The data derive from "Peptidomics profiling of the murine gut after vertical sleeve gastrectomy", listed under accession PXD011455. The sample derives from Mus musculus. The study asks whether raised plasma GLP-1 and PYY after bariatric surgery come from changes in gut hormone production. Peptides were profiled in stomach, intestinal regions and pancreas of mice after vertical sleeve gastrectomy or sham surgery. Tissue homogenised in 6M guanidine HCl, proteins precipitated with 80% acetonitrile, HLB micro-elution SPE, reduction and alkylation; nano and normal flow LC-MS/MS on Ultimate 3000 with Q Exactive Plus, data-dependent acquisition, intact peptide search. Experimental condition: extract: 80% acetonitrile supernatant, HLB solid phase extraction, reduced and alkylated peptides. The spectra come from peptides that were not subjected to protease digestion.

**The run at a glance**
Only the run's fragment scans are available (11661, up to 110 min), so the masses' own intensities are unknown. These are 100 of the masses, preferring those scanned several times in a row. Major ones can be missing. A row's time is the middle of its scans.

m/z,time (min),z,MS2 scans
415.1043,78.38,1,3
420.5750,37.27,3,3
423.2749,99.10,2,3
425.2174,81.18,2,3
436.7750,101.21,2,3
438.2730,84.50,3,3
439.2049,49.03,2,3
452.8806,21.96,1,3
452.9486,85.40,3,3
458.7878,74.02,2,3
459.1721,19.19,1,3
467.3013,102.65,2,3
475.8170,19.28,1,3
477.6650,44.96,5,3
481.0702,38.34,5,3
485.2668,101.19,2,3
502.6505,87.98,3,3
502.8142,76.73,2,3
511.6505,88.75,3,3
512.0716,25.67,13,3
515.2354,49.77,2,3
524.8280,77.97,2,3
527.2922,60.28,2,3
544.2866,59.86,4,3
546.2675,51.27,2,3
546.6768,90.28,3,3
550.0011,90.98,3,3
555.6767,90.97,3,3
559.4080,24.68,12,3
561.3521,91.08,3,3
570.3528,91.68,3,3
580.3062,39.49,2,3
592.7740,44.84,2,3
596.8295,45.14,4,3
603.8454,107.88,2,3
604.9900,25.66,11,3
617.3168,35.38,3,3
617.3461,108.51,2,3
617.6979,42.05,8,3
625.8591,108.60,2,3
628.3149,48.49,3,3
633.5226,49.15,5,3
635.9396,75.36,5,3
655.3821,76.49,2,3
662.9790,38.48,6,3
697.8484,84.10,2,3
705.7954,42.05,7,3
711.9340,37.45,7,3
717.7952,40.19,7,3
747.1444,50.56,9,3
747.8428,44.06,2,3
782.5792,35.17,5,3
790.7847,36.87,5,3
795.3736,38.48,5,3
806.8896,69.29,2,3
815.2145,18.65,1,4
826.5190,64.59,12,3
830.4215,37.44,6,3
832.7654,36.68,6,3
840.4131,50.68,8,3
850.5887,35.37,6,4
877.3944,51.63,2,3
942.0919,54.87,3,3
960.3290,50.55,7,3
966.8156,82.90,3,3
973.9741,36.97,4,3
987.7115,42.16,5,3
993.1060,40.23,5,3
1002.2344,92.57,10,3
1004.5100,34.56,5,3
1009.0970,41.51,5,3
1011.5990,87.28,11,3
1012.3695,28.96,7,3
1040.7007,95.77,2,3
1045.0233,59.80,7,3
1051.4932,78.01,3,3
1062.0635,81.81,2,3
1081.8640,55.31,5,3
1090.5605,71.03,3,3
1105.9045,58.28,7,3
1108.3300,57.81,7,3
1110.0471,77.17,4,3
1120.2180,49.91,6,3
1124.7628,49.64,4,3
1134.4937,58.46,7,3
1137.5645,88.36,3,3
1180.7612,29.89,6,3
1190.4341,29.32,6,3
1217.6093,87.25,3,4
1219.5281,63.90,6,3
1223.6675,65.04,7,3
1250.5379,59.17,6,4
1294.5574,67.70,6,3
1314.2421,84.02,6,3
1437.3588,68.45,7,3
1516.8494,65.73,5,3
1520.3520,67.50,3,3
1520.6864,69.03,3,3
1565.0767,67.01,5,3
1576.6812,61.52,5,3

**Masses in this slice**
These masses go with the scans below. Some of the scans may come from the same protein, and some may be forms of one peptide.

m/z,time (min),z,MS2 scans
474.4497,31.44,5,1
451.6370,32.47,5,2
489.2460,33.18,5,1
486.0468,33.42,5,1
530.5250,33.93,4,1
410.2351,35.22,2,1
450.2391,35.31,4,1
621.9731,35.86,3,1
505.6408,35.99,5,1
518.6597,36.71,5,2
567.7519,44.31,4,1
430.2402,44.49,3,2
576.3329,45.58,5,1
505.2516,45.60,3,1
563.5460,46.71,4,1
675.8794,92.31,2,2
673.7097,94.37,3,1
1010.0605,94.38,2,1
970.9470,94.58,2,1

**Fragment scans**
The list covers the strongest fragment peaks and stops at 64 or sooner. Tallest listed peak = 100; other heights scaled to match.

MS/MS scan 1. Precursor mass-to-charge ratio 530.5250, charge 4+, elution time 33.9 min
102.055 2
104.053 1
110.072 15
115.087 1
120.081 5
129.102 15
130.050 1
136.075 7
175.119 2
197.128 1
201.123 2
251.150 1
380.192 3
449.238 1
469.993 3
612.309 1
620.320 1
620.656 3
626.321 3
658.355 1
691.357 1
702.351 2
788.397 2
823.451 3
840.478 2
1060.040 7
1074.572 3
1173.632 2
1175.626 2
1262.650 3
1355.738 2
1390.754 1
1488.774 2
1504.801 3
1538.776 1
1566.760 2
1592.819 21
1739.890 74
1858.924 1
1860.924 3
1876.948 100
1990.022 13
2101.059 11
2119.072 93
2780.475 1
Fragment assignments: y17 (1876.948), precursor (2119.072), y16 (1739.890), y15 (1592.819), imm. H (110.072), y18 (1990.022), precursor++ (1060.040), imm. Y (136.075), imm. F (120.081), y12 (1262.650), y10 (1074.572), y17+++ (626.321), y8-NH3 (823.451), b3 (380.192), y17++++ (469.993), y1 (175.119), a1 (102.055), y15-NH3++ (788.397), y11 (1175.626), y14-NH3 (1488.774), y8 (840.478), y17-H2O (1858.924), b1 (130.050), internal-IH (251.150)
Best match: (ac)-SIHFSSRSTAYPGRGAQVR [99%]
Protein: Keratin, type II cytoskeletal 7 (Krt7, Q9DCV7) (or a close relative)

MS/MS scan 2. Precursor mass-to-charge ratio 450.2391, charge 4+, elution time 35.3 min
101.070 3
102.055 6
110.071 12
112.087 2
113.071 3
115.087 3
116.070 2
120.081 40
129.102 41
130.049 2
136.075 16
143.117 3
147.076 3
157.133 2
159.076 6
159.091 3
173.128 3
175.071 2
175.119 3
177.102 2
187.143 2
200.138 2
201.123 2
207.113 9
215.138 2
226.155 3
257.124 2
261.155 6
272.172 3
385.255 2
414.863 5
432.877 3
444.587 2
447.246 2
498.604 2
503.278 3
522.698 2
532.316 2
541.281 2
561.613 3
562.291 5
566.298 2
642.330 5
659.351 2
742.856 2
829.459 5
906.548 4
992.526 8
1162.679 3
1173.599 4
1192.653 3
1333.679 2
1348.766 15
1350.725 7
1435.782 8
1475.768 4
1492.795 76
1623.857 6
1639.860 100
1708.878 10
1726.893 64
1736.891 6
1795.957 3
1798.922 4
Fragment assignments: y15 (1639.860), y14 (1492.795), y16 (1726.893), imm. F (120.081), imm. Y (136.075), y12 (1348.766), y16-H2O (1708.878), y13 (1435.782), y9 (992.526), b2 (159.076), y8 (829.459), b13++ (642.330), y14-NH3 (1475.768), y11 (1192.653), y1 (175.119), internal-SL-CO (173.128), internal-SS-CO (147.076), y2 (272.172), internal-SL (201.123), imm. R-NH3 (112.087), y6 (659.351), internal-SS (175.071)
Best match: ASFGSRSLYGLGSSRPR [99%]
Protein: Keratin, type II cytoskeletal 7 (Krt7, Q9DCV7) (or a close relative)

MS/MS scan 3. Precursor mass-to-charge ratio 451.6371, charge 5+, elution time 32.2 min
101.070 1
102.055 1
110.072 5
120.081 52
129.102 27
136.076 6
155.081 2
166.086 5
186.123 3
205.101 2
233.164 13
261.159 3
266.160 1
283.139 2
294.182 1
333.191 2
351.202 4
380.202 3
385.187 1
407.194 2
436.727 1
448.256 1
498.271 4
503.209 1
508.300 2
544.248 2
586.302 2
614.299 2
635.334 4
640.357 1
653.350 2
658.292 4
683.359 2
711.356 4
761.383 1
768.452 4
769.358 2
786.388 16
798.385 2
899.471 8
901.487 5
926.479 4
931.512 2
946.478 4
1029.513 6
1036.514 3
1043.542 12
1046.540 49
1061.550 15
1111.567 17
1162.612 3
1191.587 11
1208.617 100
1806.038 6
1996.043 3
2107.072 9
Fragment assignments: y10 (1208.617), imm. F (120.081), b8 (1046.540), y9 (1111.567), a2 (233.164), y10-NH3 (1191.587), y17 (2107.072), imm. Y (136.076), b8-NH3 (1029.513), y1 (166.086), imm. H (110.072), y4 (498.271), internal-PGQKYH (711.356), b6 (768.452), y5 (635.334), y3 (351.202), y7 (926.479), b3-H2O++ (186.123), b2 (261.159), internal-KNH (380.202), internal-KNHK (508.300), internal-PG (155.081), b7 (931.512), internal-HKYD (544.248), internal-PGQ (283.139), internal-KYD (407.194), y3-H2O (333.191), y6 (798.385), b14+++ (586.302), imm. Q (101.070), b5 (640.357), y2 (294.182), internal-HK (266.160)
Best match: FLKNHKYDPGQKYHFGKF [99%]
Protein: Gastricsin (Pgc, Q9D7R7)

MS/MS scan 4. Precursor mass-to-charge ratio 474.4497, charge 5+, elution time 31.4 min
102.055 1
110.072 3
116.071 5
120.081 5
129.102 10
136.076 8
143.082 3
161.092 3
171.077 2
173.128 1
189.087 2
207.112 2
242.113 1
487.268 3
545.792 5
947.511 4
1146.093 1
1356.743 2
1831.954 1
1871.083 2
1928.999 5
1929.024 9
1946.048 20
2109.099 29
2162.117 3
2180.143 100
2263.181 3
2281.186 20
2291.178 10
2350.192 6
Fragment assignments: y21 (2180.143), y20 (2109.099), y22 (2281.186), y19 (1946.048), y19-NH3 (1929.024), imm. Y (136.076), imm. F (120.081), y21-H2O (2162.117), a2 (161.092), y22-H2O (2263.181), b2 (189.087), b2-H2O (171.077), y18-NH3 (1831.954), b3-H2O (242.113)
Best match: STAYPGRGAQVRLSSGRASFGSR [60%]
Protein: Keratin, type II cytoskeletal 7 (Krt7, Q9DCV7) (or a close relative), if the peptide is right

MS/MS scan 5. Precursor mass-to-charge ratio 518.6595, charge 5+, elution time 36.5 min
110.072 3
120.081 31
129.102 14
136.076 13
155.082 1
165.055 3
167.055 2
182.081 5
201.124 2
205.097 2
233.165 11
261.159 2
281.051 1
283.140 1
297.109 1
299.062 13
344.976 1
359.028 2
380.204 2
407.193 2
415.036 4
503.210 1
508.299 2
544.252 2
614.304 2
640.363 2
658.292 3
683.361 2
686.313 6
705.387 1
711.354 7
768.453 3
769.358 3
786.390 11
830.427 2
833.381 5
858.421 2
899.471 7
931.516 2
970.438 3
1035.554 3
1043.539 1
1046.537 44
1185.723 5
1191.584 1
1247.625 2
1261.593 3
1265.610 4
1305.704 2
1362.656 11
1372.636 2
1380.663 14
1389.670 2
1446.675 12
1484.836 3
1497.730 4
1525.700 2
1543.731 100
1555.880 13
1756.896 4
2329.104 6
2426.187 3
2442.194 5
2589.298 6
Relative to scan 3, this peptide measures about 335.11 Da heavier. The peaks in common include that scan's b2, b5, b6, b7 and b8. Moved by the same mass: scan 3's y3 to 686.313 (y6 here), y4 to 833.381 (y7 here), y5 to 970.438 (y8 here), y7 to 1261.593 (y10 here), y9 to 1446.675 (y12 here).
Fragment assignments: y13 (1543.731), b8 (1046.537), imm. F (120.081), imm. Y (136.076), y12 (1446.675), a2 (233.165), internal-PGQKYH (711.354), y19 (2329.104), y6 (686.313), y7 (833.381), y1 (182.081), y20 (2442.194), b14 (1756.896), b6 (768.453), imm. H (110.072), y8 (970.438), y10 (1261.593), b2 (261.159), b7 (931.516), b5 (640.363), y11 (1389.670), y13-H2O (1525.700), internal-FG (205.097), internal-KNH (380.204), internal-KYD (407.193), y11-NH3 (1372.636), internal-HKYD (544.252), internal-KNHK (508.299), internal-PG (155.082), internal-PGQ (283.140), y2 (297.109)
Best match: FLKNHKYDPGQKYHFGKFGDY [99%]
Protein: Gastricsin (Pgc, Q9D7R7)

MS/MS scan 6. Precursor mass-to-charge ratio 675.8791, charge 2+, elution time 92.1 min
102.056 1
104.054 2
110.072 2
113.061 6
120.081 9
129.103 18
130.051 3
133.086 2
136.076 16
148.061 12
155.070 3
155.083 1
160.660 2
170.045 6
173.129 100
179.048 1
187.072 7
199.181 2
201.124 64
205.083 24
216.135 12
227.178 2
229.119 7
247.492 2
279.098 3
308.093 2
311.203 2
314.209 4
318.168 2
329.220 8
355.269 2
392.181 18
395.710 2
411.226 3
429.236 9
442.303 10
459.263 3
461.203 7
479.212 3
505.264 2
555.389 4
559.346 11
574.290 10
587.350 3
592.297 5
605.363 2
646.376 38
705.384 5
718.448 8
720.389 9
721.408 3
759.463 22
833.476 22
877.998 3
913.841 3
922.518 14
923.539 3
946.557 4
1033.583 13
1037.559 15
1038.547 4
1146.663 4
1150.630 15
Fragment assignments: a2 (173.129), b2 (201.124), y6 (646.376), y2 (205.083), y7 (759.463), internal-LDY (392.181), imm. Y (136.076), y10 (1150.630), y9 (1037.559), y8 (922.518), b9 (1033.583), y1 (148.061), internal-SK (216.135), y5 (559.346), b5-H2O (574.290), internal-ISKL (442.303), b4 (429.236), internal-ISK (329.220), internal-LD (229.119), y2-H2O (187.072), b6 (705.384), b5 (592.297), b3 (314.209), b10 (1146.663), internal-DYIS (479.212), internal-DY (279.098), y1-H2O (130.051), b4-H2O (411.226), internal-ILDY (505.264), y3 (318.168), internal-KLL (355.269), imm. E (102.056)
Best match: SILDYISKLLGE [99%]
Protein: Secretoglobin family 2B member 20 (Scgb2b20, Q9JI02)

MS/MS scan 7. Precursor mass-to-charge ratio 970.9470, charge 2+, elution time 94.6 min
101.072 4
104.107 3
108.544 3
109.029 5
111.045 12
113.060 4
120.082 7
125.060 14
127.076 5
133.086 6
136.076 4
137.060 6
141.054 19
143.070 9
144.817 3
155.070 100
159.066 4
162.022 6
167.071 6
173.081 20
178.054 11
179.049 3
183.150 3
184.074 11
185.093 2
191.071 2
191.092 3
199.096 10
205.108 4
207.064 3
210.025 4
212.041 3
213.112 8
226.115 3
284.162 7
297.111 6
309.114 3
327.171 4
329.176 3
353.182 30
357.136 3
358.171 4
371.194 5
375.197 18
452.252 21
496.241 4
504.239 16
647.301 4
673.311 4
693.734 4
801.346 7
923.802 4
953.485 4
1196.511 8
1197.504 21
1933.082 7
Fragment assignments: nothing assigned
Best match: no reliable match

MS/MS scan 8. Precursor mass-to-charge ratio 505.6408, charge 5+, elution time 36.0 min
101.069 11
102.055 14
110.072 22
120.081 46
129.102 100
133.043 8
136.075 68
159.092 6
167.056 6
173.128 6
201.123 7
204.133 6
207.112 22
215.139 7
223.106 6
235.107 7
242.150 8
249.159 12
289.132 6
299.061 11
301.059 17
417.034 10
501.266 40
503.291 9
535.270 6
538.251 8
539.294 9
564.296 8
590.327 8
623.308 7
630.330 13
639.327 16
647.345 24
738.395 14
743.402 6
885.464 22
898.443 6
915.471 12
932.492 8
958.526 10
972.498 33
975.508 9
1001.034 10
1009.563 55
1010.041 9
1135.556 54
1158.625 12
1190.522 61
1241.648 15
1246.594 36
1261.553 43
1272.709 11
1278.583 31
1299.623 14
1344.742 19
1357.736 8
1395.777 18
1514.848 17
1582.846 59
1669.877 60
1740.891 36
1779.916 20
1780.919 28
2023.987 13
Fragment assignments: b2++ (129.102), imm. Y (136.075), b9 (1190.522), y9 (1135.556), imm. F (120.081), b10 (1261.553), y10-NH3 (1246.594), y8 (972.498), y7 (885.464), internal-SF-CO (207.112), y5 (639.327), y6 (738.395), b7 (915.471), internal-C(cam)KFK (564.296), b8++ (538.251), imm. C(cam) (133.043), y10-H2O++ (623.308), internal-SF (235.107), imm. W (159.092), b7-NH3 (898.443), internal-FVC(cam)K (535.270), y2 (204.133), internal-C(cam)K (289.132)
Best match: KKWKDDNC(cam)DAQYSFVC(cam)KFKG [99%]
Protein: Lithostathine-1 (Reg1, P43137)

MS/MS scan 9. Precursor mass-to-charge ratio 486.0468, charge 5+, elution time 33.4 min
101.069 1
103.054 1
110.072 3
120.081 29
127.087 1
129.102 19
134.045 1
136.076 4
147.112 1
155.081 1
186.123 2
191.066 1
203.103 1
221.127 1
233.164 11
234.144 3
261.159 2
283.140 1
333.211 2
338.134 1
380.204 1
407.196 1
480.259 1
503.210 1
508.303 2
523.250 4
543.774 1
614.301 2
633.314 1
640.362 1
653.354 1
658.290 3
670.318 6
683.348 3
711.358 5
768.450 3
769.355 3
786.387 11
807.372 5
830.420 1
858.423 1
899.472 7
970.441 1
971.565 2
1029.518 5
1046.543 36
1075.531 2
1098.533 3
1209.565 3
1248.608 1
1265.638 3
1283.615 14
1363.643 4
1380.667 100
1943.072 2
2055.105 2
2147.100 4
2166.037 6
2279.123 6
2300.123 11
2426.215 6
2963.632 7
Relative to scan 5, the neutral mass is about 163.06 Da lighter. Recurring here: that scan's b2, b6 and b8. Shifted by that mass: that scan's y2 to 134.045 (y1 here), y6 to 523.250 (y5 here), y7 to 670.318 (y6 here), y8 to 807.372 (y7 here), y10 to 1098.533 (y9 here).
Fragment assignments: y12 (1380.667), b8 (1046.543), imm. F (120.081), y11 (1283.615), a2 (233.164), y18 (2166.037), y19 (2279.123), y6 (670.318), internal-PGQKYH (711.358), y7 (807.372), b8-NH3 (1029.518), imm. Y (136.076), y12-NH3 (1363.643), y5 (523.250), y9 (1098.533), imm. H (110.072), b6 (768.450), y10-NH3 (1209.565), b2 (261.159), b3-H2O++ (186.123), y1 (134.045), internal-FGKF (480.259), y3 (338.134), internal-KNH (380.204), internal-PG (155.081), imm. Q (101.069), internal-PGQ (283.140), y8 (970.441), y2 (191.066), internal-PG-CO (127.087)
Best match: FLKNHKYDPGQKYHFGKFGD [99%]
Protein: Gastricsin (Pgc, Q9D7R7)

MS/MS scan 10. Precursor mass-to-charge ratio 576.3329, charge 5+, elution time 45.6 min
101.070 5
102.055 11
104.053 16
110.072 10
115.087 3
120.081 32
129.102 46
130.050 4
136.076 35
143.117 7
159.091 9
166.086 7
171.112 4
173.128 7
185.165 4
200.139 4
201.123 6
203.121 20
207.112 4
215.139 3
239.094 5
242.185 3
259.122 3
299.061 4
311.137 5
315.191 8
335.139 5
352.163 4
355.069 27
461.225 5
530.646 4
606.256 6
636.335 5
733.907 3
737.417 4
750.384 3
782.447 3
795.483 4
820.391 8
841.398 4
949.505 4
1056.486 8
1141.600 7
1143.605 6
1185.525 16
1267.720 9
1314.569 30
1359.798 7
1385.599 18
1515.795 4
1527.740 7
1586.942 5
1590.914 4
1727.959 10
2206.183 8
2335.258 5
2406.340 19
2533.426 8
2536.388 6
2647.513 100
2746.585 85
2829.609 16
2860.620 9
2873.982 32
Fragment assignments: y22 (2647.513), y23 (2746.585), imm. F (120.081), a2 (203.121), y20 (2406.340), imm. M (104.053), imm. E (102.055), imm. H (110.072), imm. W (159.091), y21++ (1267.720), y6 (820.391), y1 (166.086), internal-GI-CO (143.117), y10-NH3++ (636.335), internal-KA (200.139), y2 (352.163), b14+++ (530.646), internal-GI (171.112), internal-LK (242.185)
Best match: MVLKAKGIRHEVININLKNKPEWF [90%]
Protein: Glutathione S-transferase omega-1 (Gsto1, O09131)

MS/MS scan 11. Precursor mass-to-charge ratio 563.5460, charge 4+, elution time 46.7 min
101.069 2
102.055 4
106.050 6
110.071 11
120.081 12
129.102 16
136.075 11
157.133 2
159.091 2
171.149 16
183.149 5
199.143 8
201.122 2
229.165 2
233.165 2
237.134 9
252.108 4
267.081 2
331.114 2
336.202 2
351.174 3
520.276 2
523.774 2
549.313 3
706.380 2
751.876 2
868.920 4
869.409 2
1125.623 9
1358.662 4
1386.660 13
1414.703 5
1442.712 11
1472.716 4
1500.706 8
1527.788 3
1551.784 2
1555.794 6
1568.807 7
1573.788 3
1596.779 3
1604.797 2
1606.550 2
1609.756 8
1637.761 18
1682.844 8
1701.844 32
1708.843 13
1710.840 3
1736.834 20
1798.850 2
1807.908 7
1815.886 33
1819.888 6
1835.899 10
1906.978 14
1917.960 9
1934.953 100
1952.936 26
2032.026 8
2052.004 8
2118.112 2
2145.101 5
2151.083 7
Fragment assignments: nothing assigned
Best match: not identified
Some peaks fit a peptide that may have been co-isolated: VVVHNPSRPWWERYQPIS (4+), giving y1 (106.050), b2 (199.143), b5 (549.313), y12 (1604.797), y13 (1701.844), y14 (1815.886), b16 (2032.026), b17 (2145.101), y17 (2151.083)

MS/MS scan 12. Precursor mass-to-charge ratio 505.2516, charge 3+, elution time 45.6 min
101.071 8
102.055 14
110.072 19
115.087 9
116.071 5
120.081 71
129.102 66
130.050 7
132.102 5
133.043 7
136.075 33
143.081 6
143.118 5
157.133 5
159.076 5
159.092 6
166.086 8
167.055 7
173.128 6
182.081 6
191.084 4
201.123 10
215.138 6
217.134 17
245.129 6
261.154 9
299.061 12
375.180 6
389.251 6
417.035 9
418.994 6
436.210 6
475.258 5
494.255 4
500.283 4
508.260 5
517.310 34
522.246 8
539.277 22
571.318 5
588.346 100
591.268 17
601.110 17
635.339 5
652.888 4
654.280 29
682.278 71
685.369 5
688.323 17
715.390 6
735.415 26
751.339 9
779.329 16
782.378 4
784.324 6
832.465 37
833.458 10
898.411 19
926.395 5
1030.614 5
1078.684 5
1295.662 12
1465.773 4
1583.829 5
Fragment assignments: y5 (588.346), b5 (682.278), imm. F (120.081), y7 (832.465), y4 (517.310), a5 (654.280), y6 (735.415), internal-PF-CO (217.134), b6 (779.329), y10 (1295.662), a6 (751.339), b4 (522.246), imm. Q (101.071), imm. C(cam) (133.043), y3 (389.251), b3 (375.180), internal-PF (245.129), y2-H2O (215.138), y1 (132.102), b7 (926.395), y5-NH3 (571.318), y4-NH3 (500.283), a2 (191.084), a4 (494.255)
Best match: SMRFC(cam)PFAQRTL [99%]
Protein: Glutathione S-transferase omega-1 (Gsto1, O09131)

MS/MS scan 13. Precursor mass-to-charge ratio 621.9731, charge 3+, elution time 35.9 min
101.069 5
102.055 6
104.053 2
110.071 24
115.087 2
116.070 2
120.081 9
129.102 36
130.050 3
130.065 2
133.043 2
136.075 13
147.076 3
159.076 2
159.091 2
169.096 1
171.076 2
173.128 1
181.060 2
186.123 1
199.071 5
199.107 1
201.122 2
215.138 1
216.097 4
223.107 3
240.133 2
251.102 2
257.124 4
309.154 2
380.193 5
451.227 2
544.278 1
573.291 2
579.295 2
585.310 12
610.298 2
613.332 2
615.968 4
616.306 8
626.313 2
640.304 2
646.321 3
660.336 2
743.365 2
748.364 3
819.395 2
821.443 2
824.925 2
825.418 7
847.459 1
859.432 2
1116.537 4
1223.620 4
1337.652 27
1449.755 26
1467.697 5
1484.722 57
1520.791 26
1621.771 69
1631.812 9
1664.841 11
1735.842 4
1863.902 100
Against scan 1, this peptide measures about 255.17 Da lighter. Recurring here: scan 1's b1 and b3. Moved by the same mass: scan 1's y8 to 585.310 (y6 here), y10 to 819.395 (y8 here), y15 to 1337.652 (y13 here), y16 to 1484.722 (y14 here), y17 to 1621.771 (y15 here).
Fragment assignments: precursor (1863.902), y15 (1621.771), y14 (1484.722), y13 (1337.652), imm. H (110.071), imm. Y (136.075), y6 (585.310), imm. F (120.081), precursor-NH3+++ (616.306), a1 (102.055), b3 (380.193), imm. Q (101.069), y14-NH3 (1467.697), b10 (1116.537), precursor-H2O+++ (615.968), y3-H2O (257.124), b1 (130.050), y7 (748.364), y1 (147.076), b16++ (859.432), y8 (819.395), y11-H2O++ (573.291), b11++ (640.304), y13-H2O++ (660.336), a2 (215.138)
Best match: (ac)-SIHFSSRSTAYPGRGAQ [99%]
Protein: Keratin, type II cytoskeletal 7 (Krt7, Q9DCV7) (or a close relative)

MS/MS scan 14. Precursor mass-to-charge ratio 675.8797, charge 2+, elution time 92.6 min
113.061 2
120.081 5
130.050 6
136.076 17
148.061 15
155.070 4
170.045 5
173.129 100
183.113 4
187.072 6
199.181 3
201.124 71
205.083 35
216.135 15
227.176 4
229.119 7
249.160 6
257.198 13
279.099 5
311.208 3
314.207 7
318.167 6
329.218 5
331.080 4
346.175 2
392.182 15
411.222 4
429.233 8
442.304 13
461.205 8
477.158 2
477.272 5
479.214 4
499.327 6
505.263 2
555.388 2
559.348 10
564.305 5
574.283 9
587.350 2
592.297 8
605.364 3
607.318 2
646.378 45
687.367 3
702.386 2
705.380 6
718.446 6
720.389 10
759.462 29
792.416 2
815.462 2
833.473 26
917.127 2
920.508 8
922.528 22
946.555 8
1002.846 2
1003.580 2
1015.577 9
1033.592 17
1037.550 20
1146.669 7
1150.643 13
The same precursor as scan 6. Recurring here: that scan's y2, y3, y5, y6, y7, y8, y9 and y10.
Fragment assignments: a2 (173.129), b2 (201.124), y6 (646.378), y2 (205.083), y7 (759.462), y8 (922.528), y9 (1037.550), b9 (1033.592), imm. Y (136.076), y1 (148.061), internal-SK (216.135), internal-LDY (392.182), internal-ISKL (442.304), y10 (1150.643), y5 (559.348), b9-H2O (1015.577), b5-H2O (574.283), b8 (920.508), b4 (429.233), b5 (592.297), b10 (1146.669), internal-LD (229.119), b3 (314.207), y3 (318.167), b6 (705.380), y1-H2O (130.050), y2-H2O (187.072), internal-DY (279.099), internal-ISK (329.218), a5 (564.305), internal-IL (227.176), b4-H2O (411.222), internal-DYIS (479.214), b2-H2O (183.113), internal-ISK-H2O (311.208), internal-IL-CO (199.181), b6-H2O (687.367), b7 (792.416), internal-ILDY (505.263)
Best match: SILDYISKLLGE [99%]
Protein: Secretoglobin family 2B member 20 (Scgb2b20, Q9JI02)

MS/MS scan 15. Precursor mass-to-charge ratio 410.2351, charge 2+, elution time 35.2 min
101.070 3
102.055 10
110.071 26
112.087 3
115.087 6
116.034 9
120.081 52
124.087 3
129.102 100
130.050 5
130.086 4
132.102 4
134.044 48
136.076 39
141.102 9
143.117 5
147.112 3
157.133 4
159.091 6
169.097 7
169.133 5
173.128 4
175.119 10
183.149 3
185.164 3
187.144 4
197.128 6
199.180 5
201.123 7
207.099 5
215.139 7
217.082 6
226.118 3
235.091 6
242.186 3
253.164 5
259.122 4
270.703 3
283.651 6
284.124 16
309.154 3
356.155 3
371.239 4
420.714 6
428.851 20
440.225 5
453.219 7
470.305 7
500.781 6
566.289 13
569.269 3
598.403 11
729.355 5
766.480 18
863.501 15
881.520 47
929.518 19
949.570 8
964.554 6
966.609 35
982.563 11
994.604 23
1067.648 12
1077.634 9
Fragment assignments: nothing assigned
Best match: not identified

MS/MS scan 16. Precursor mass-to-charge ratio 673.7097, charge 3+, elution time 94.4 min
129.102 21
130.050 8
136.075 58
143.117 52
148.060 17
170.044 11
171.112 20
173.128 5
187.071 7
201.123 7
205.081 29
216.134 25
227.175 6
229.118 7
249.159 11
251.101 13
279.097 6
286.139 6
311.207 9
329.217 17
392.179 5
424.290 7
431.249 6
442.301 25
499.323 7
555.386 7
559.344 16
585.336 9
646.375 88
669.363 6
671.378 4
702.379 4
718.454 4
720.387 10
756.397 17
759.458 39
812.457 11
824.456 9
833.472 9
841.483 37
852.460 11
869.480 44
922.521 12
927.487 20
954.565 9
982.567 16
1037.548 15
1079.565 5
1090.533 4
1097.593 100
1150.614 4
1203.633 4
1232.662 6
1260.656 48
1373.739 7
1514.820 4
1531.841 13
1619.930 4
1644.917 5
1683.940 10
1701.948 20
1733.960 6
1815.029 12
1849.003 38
Compared with scan 14, this peptide measures about 668.36 Da heavier. The peaks in common include scan 14's y1, y2, y5, y6, y7, y8 and y9. Moved by the same mass: scan 14's b2 to 869.480 (b8 here), b3 to 982.567 (b9 here), b4 to 1097.593 (b10 here), b5 to 1260.656 (b11 here), b6 to 1373.739 (b12 here).
Fragment assignments: b10 (1097.593), y6 (646.375), imm. Y (136.075), a2 (143.117), b11 (1260.656), b8 (869.480), y7 (759.458), y16 (1849.003), a8 (841.483), y2 (205.081), internal-SK (216.134), internal-ISKL (442.301), b15 (1701.948), b2 (171.112), y1 (148.060), b7 (756.397), internal-ISK (329.217), b9 (982.567), y5 (559.344), y9 (1037.548), internal-DY-CO (251.101), y8 (922.521), b16 (1815.029), b8-NH3 (852.460), b15-H2O (1683.940), a9 (954.565), internal-ISK-H2O (311.207), y1-H2O (130.050), internal-LD (229.118), y2-H2O (187.071), b12 (1373.739), internal-SI (201.123), b6 (669.363), internal-IL (227.175), y15 (1733.960), a11 (1232.662), y4 (431.249), internal-DY (279.097), b3 (286.139), internal-LDY (392.179), internal-SI-CO (173.128), y14 (1619.930)
Best match: GLDNIRSILDYISKLLGE [99%]
Protein: Secretoglobin family 2B member 20 (Scgb2b20, Q9JI02)

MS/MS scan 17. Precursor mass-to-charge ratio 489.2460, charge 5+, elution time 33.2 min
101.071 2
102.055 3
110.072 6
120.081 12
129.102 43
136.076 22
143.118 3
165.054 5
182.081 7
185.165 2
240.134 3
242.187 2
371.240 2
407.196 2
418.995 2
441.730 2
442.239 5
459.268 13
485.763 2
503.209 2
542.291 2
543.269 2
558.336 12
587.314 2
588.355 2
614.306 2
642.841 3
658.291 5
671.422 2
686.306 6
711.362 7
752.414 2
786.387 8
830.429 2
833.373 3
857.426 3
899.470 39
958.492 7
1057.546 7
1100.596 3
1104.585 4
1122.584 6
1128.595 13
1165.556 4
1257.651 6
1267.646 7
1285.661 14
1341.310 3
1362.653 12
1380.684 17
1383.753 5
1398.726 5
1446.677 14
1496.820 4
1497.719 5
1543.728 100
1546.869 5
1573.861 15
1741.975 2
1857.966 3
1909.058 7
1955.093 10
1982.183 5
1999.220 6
Against scan 5, this peptide measures about 147.07 Da lighter. Shared peaks include that scan's y1, y6, y7, y12 and y13. Moved by the same mass: that scan's b8 to 899.470 (b7 here).
Fragment assignments: y13 (1543.728), b7 (899.470), imm. Y (136.076), y12 (1446.677), imm. F (120.081), y1 (182.081), y6 (686.306), imm. H (110.072), y7 (833.373), b7-NH3++ (441.730), imm. Q (101.071), internal-NHKY (543.269), b2 (242.187)
Best match: LKNHKYDPGQKYHFGKFGDY [90%]
Protein: Gastricsin (Pgc, Q9D7R7)

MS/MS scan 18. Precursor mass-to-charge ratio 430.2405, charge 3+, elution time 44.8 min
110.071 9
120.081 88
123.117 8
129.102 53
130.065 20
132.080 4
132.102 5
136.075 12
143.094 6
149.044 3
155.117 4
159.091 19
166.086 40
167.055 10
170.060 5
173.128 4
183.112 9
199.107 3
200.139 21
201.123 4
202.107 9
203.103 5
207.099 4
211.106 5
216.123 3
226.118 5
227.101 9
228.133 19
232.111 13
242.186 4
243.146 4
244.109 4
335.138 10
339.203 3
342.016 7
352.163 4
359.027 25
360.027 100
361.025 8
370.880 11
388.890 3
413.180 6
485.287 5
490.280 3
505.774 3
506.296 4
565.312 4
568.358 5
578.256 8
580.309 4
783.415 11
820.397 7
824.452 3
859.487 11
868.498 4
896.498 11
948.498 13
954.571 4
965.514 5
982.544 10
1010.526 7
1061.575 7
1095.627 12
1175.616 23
Compared with scan 10, the neutral mass is about 1588.93 Da lighter. Shared peaks include that scan's y1, y2 and y6.
Fragment assignments: imm. F (120.081), y1 (166.086), y9 (1175.616), a2 (200.139), imm. W (159.091), b2 (228.133), y7 (948.498), y4 (578.256), y8 (1061.575), y6 (820.397), internal-PEW (413.180), b2-NH3 (211.106), y2 (352.163)
Best match: INLKNKPEWF [99%]
Protein: Glutathione S-transferase omega-1 (Gsto1, O09131)

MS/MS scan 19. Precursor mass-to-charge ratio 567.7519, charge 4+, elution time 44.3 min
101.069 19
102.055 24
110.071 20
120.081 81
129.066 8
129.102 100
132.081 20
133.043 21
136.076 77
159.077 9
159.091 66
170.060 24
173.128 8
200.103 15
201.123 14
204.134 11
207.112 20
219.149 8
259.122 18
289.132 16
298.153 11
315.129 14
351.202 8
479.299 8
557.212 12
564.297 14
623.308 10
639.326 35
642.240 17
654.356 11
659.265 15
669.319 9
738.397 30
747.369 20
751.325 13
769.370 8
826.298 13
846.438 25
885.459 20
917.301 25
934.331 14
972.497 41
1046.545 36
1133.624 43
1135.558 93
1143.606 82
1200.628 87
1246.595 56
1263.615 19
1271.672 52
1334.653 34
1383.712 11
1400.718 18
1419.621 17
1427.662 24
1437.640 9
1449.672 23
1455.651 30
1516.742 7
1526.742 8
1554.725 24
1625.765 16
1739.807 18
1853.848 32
Relative to scan 8, the neutral mass is about 256.19 Da lighter. The peaks in common include scan 8's y2, y5, y6, y7, y8 and y9. Moved by the same mass: that scan's b9 to 934.331 (b7 here).
Fragment assignments: y9 (1135.558), imm. F (120.081), imm. Y (136.076), imm. W (159.091), y10-NH3 (1246.595), y8 (972.497), y5 (639.326), y11 (1334.653), y6 (738.397), b7-NH3 (917.301), y12 (1449.672), imm. C(cam) (133.043), y7 (885.459), y10 (1263.615), internal-C(cam)K (289.132), internal-AQ (200.103), internal-C(cam)KFK (564.297), b7 (934.331), internal-DAQ (315.129), y2 (204.134), b2-NH3 (298.153), y10-H2O++ (623.308), y4 (479.299), y3 (351.202)
Best match: WKDDNC(cam)DAQYSFVC(cam)KFKG [99%]
Protein: Lithostathine-1 (Reg1, P43137)
Likely also present: QQMWISKQEYDEAGPSIVHRKC(cam)F (5+), giving y5 (747.369), y6 (846.438), y9 (1143.606), y10 (1200.628), y11 (1271.672), b11 (1437.640)

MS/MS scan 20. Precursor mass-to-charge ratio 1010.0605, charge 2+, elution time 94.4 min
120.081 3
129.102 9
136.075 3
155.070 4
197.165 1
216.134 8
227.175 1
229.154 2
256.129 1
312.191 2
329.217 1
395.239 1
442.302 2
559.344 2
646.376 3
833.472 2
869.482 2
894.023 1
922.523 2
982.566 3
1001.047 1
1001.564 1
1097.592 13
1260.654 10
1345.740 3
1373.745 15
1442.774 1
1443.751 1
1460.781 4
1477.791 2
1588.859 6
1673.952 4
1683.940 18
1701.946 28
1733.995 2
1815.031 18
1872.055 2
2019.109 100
The same neutral mass as scan 16, at another charge and at about the same time. Shared peaks include that scan's b10, b11, b12, b15, b16, y5, y6 and y8.
Fragment assignments: precursor (2019.109), b15 (1701.946), b15-H2O (1683.940), b16 (1815.031), b12 (1373.745), b10 (1097.592), b11 (1260.654), internal-SK (216.134), b14 (1588.859), b13 (1460.781), a15 (1673.952), y6 (646.376), imm. Y (136.075), a12 (1345.740), b9 (982.566), b17 (1872.055), y5 (559.344), y8 (922.523), b8 (869.482), internal-ISKL (442.302), internal-IL (227.175), precursor-H2O++ (1001.047), b13-NH3 (1443.751), internal-ISK (329.217)
Best match: GLDNIRSILDYISKLLGE [99%]
Protein: Secretoglobin family 2B member 20 (Scgb2b20, Q9JI02)

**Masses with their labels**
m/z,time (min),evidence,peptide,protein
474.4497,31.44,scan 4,STAYPGRGAQVRLSSGRASFGSR (uncertain),"Krt7 (or a close relative), if the peptide is right"
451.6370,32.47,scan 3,FLKNHKYDPGQKYHFGKF,Pgc
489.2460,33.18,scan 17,LKNHKYDPGQKYHFGKFGDY,Pgc
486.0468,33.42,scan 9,FLKNHKYDPGQKYHFGKFGD,Pgc
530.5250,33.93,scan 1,(ac)-SIHFSSRSTAYPGRGAQVR,Krt7 (or a close relative)
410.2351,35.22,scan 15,unassigned,-
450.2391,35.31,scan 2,ASFGSRSLYGLGSSRPR,Krt7 (or a close relative)
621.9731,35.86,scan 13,(ac)-SIHFSSRSTAYPGRGAQ,Krt7 (or a close relative)
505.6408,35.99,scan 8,KKWKDDNC(cam)DAQYSFVC(cam)KFKG,Reg1
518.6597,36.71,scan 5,FLKNHKYDPGQKYHFGKFGDY,Pgc
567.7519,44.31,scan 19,WKDDNC(cam)DAQYSFVC(cam)KFKG,Reg1
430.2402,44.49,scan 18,INLKNKPEWF,Gsto1
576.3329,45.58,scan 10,MVLKAKGIRHEVININLKNKPEWF,Gsto1
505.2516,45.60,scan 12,SMRFC(cam)PFAQRTL,Gsto1
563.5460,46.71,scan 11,unassigned,-
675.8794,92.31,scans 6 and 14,SILDYISKLLGE,Scgb2b20
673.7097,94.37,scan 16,GLDNIRSILDYISKLLGE,Scgb2b20
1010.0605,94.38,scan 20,GLDNIRSILDYISKLLGE,Scgb2b20
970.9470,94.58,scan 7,unassigned,-

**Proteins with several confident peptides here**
- Scans 1, 2 and 13: 3 peptides of Keratin, type II cytoskeletal 7 (Krt7, Q9DCV7). These scans cover residues 2-20 and 26-42 of its 457 residues. Scan 4 may belong here too.
- Scans 3, 5, 9 and 17: 4 peptides of Gastricsin (Pgc, Q9D7R7). These scans cover residues 42-62 of its 392 residues.
- Scans 6, 14, 16 and 20: 2 peptides of Secretoglobin family 2B member 20 (Scgb2b20, Q9JI02). These scans cover residues 95-112 of its 112 residues.
- Scans 8 and 19: 2 peptides of Lithostathine-1 (Reg1, P43137). These scans cover residues 146-165 of its 165 residues.
- Scans 10, 12 and 18: 3 peptides of Glutathione S-transferase omega-1 (Gsto1, O09131). These scans cover residues 28-63 of its 240 residues.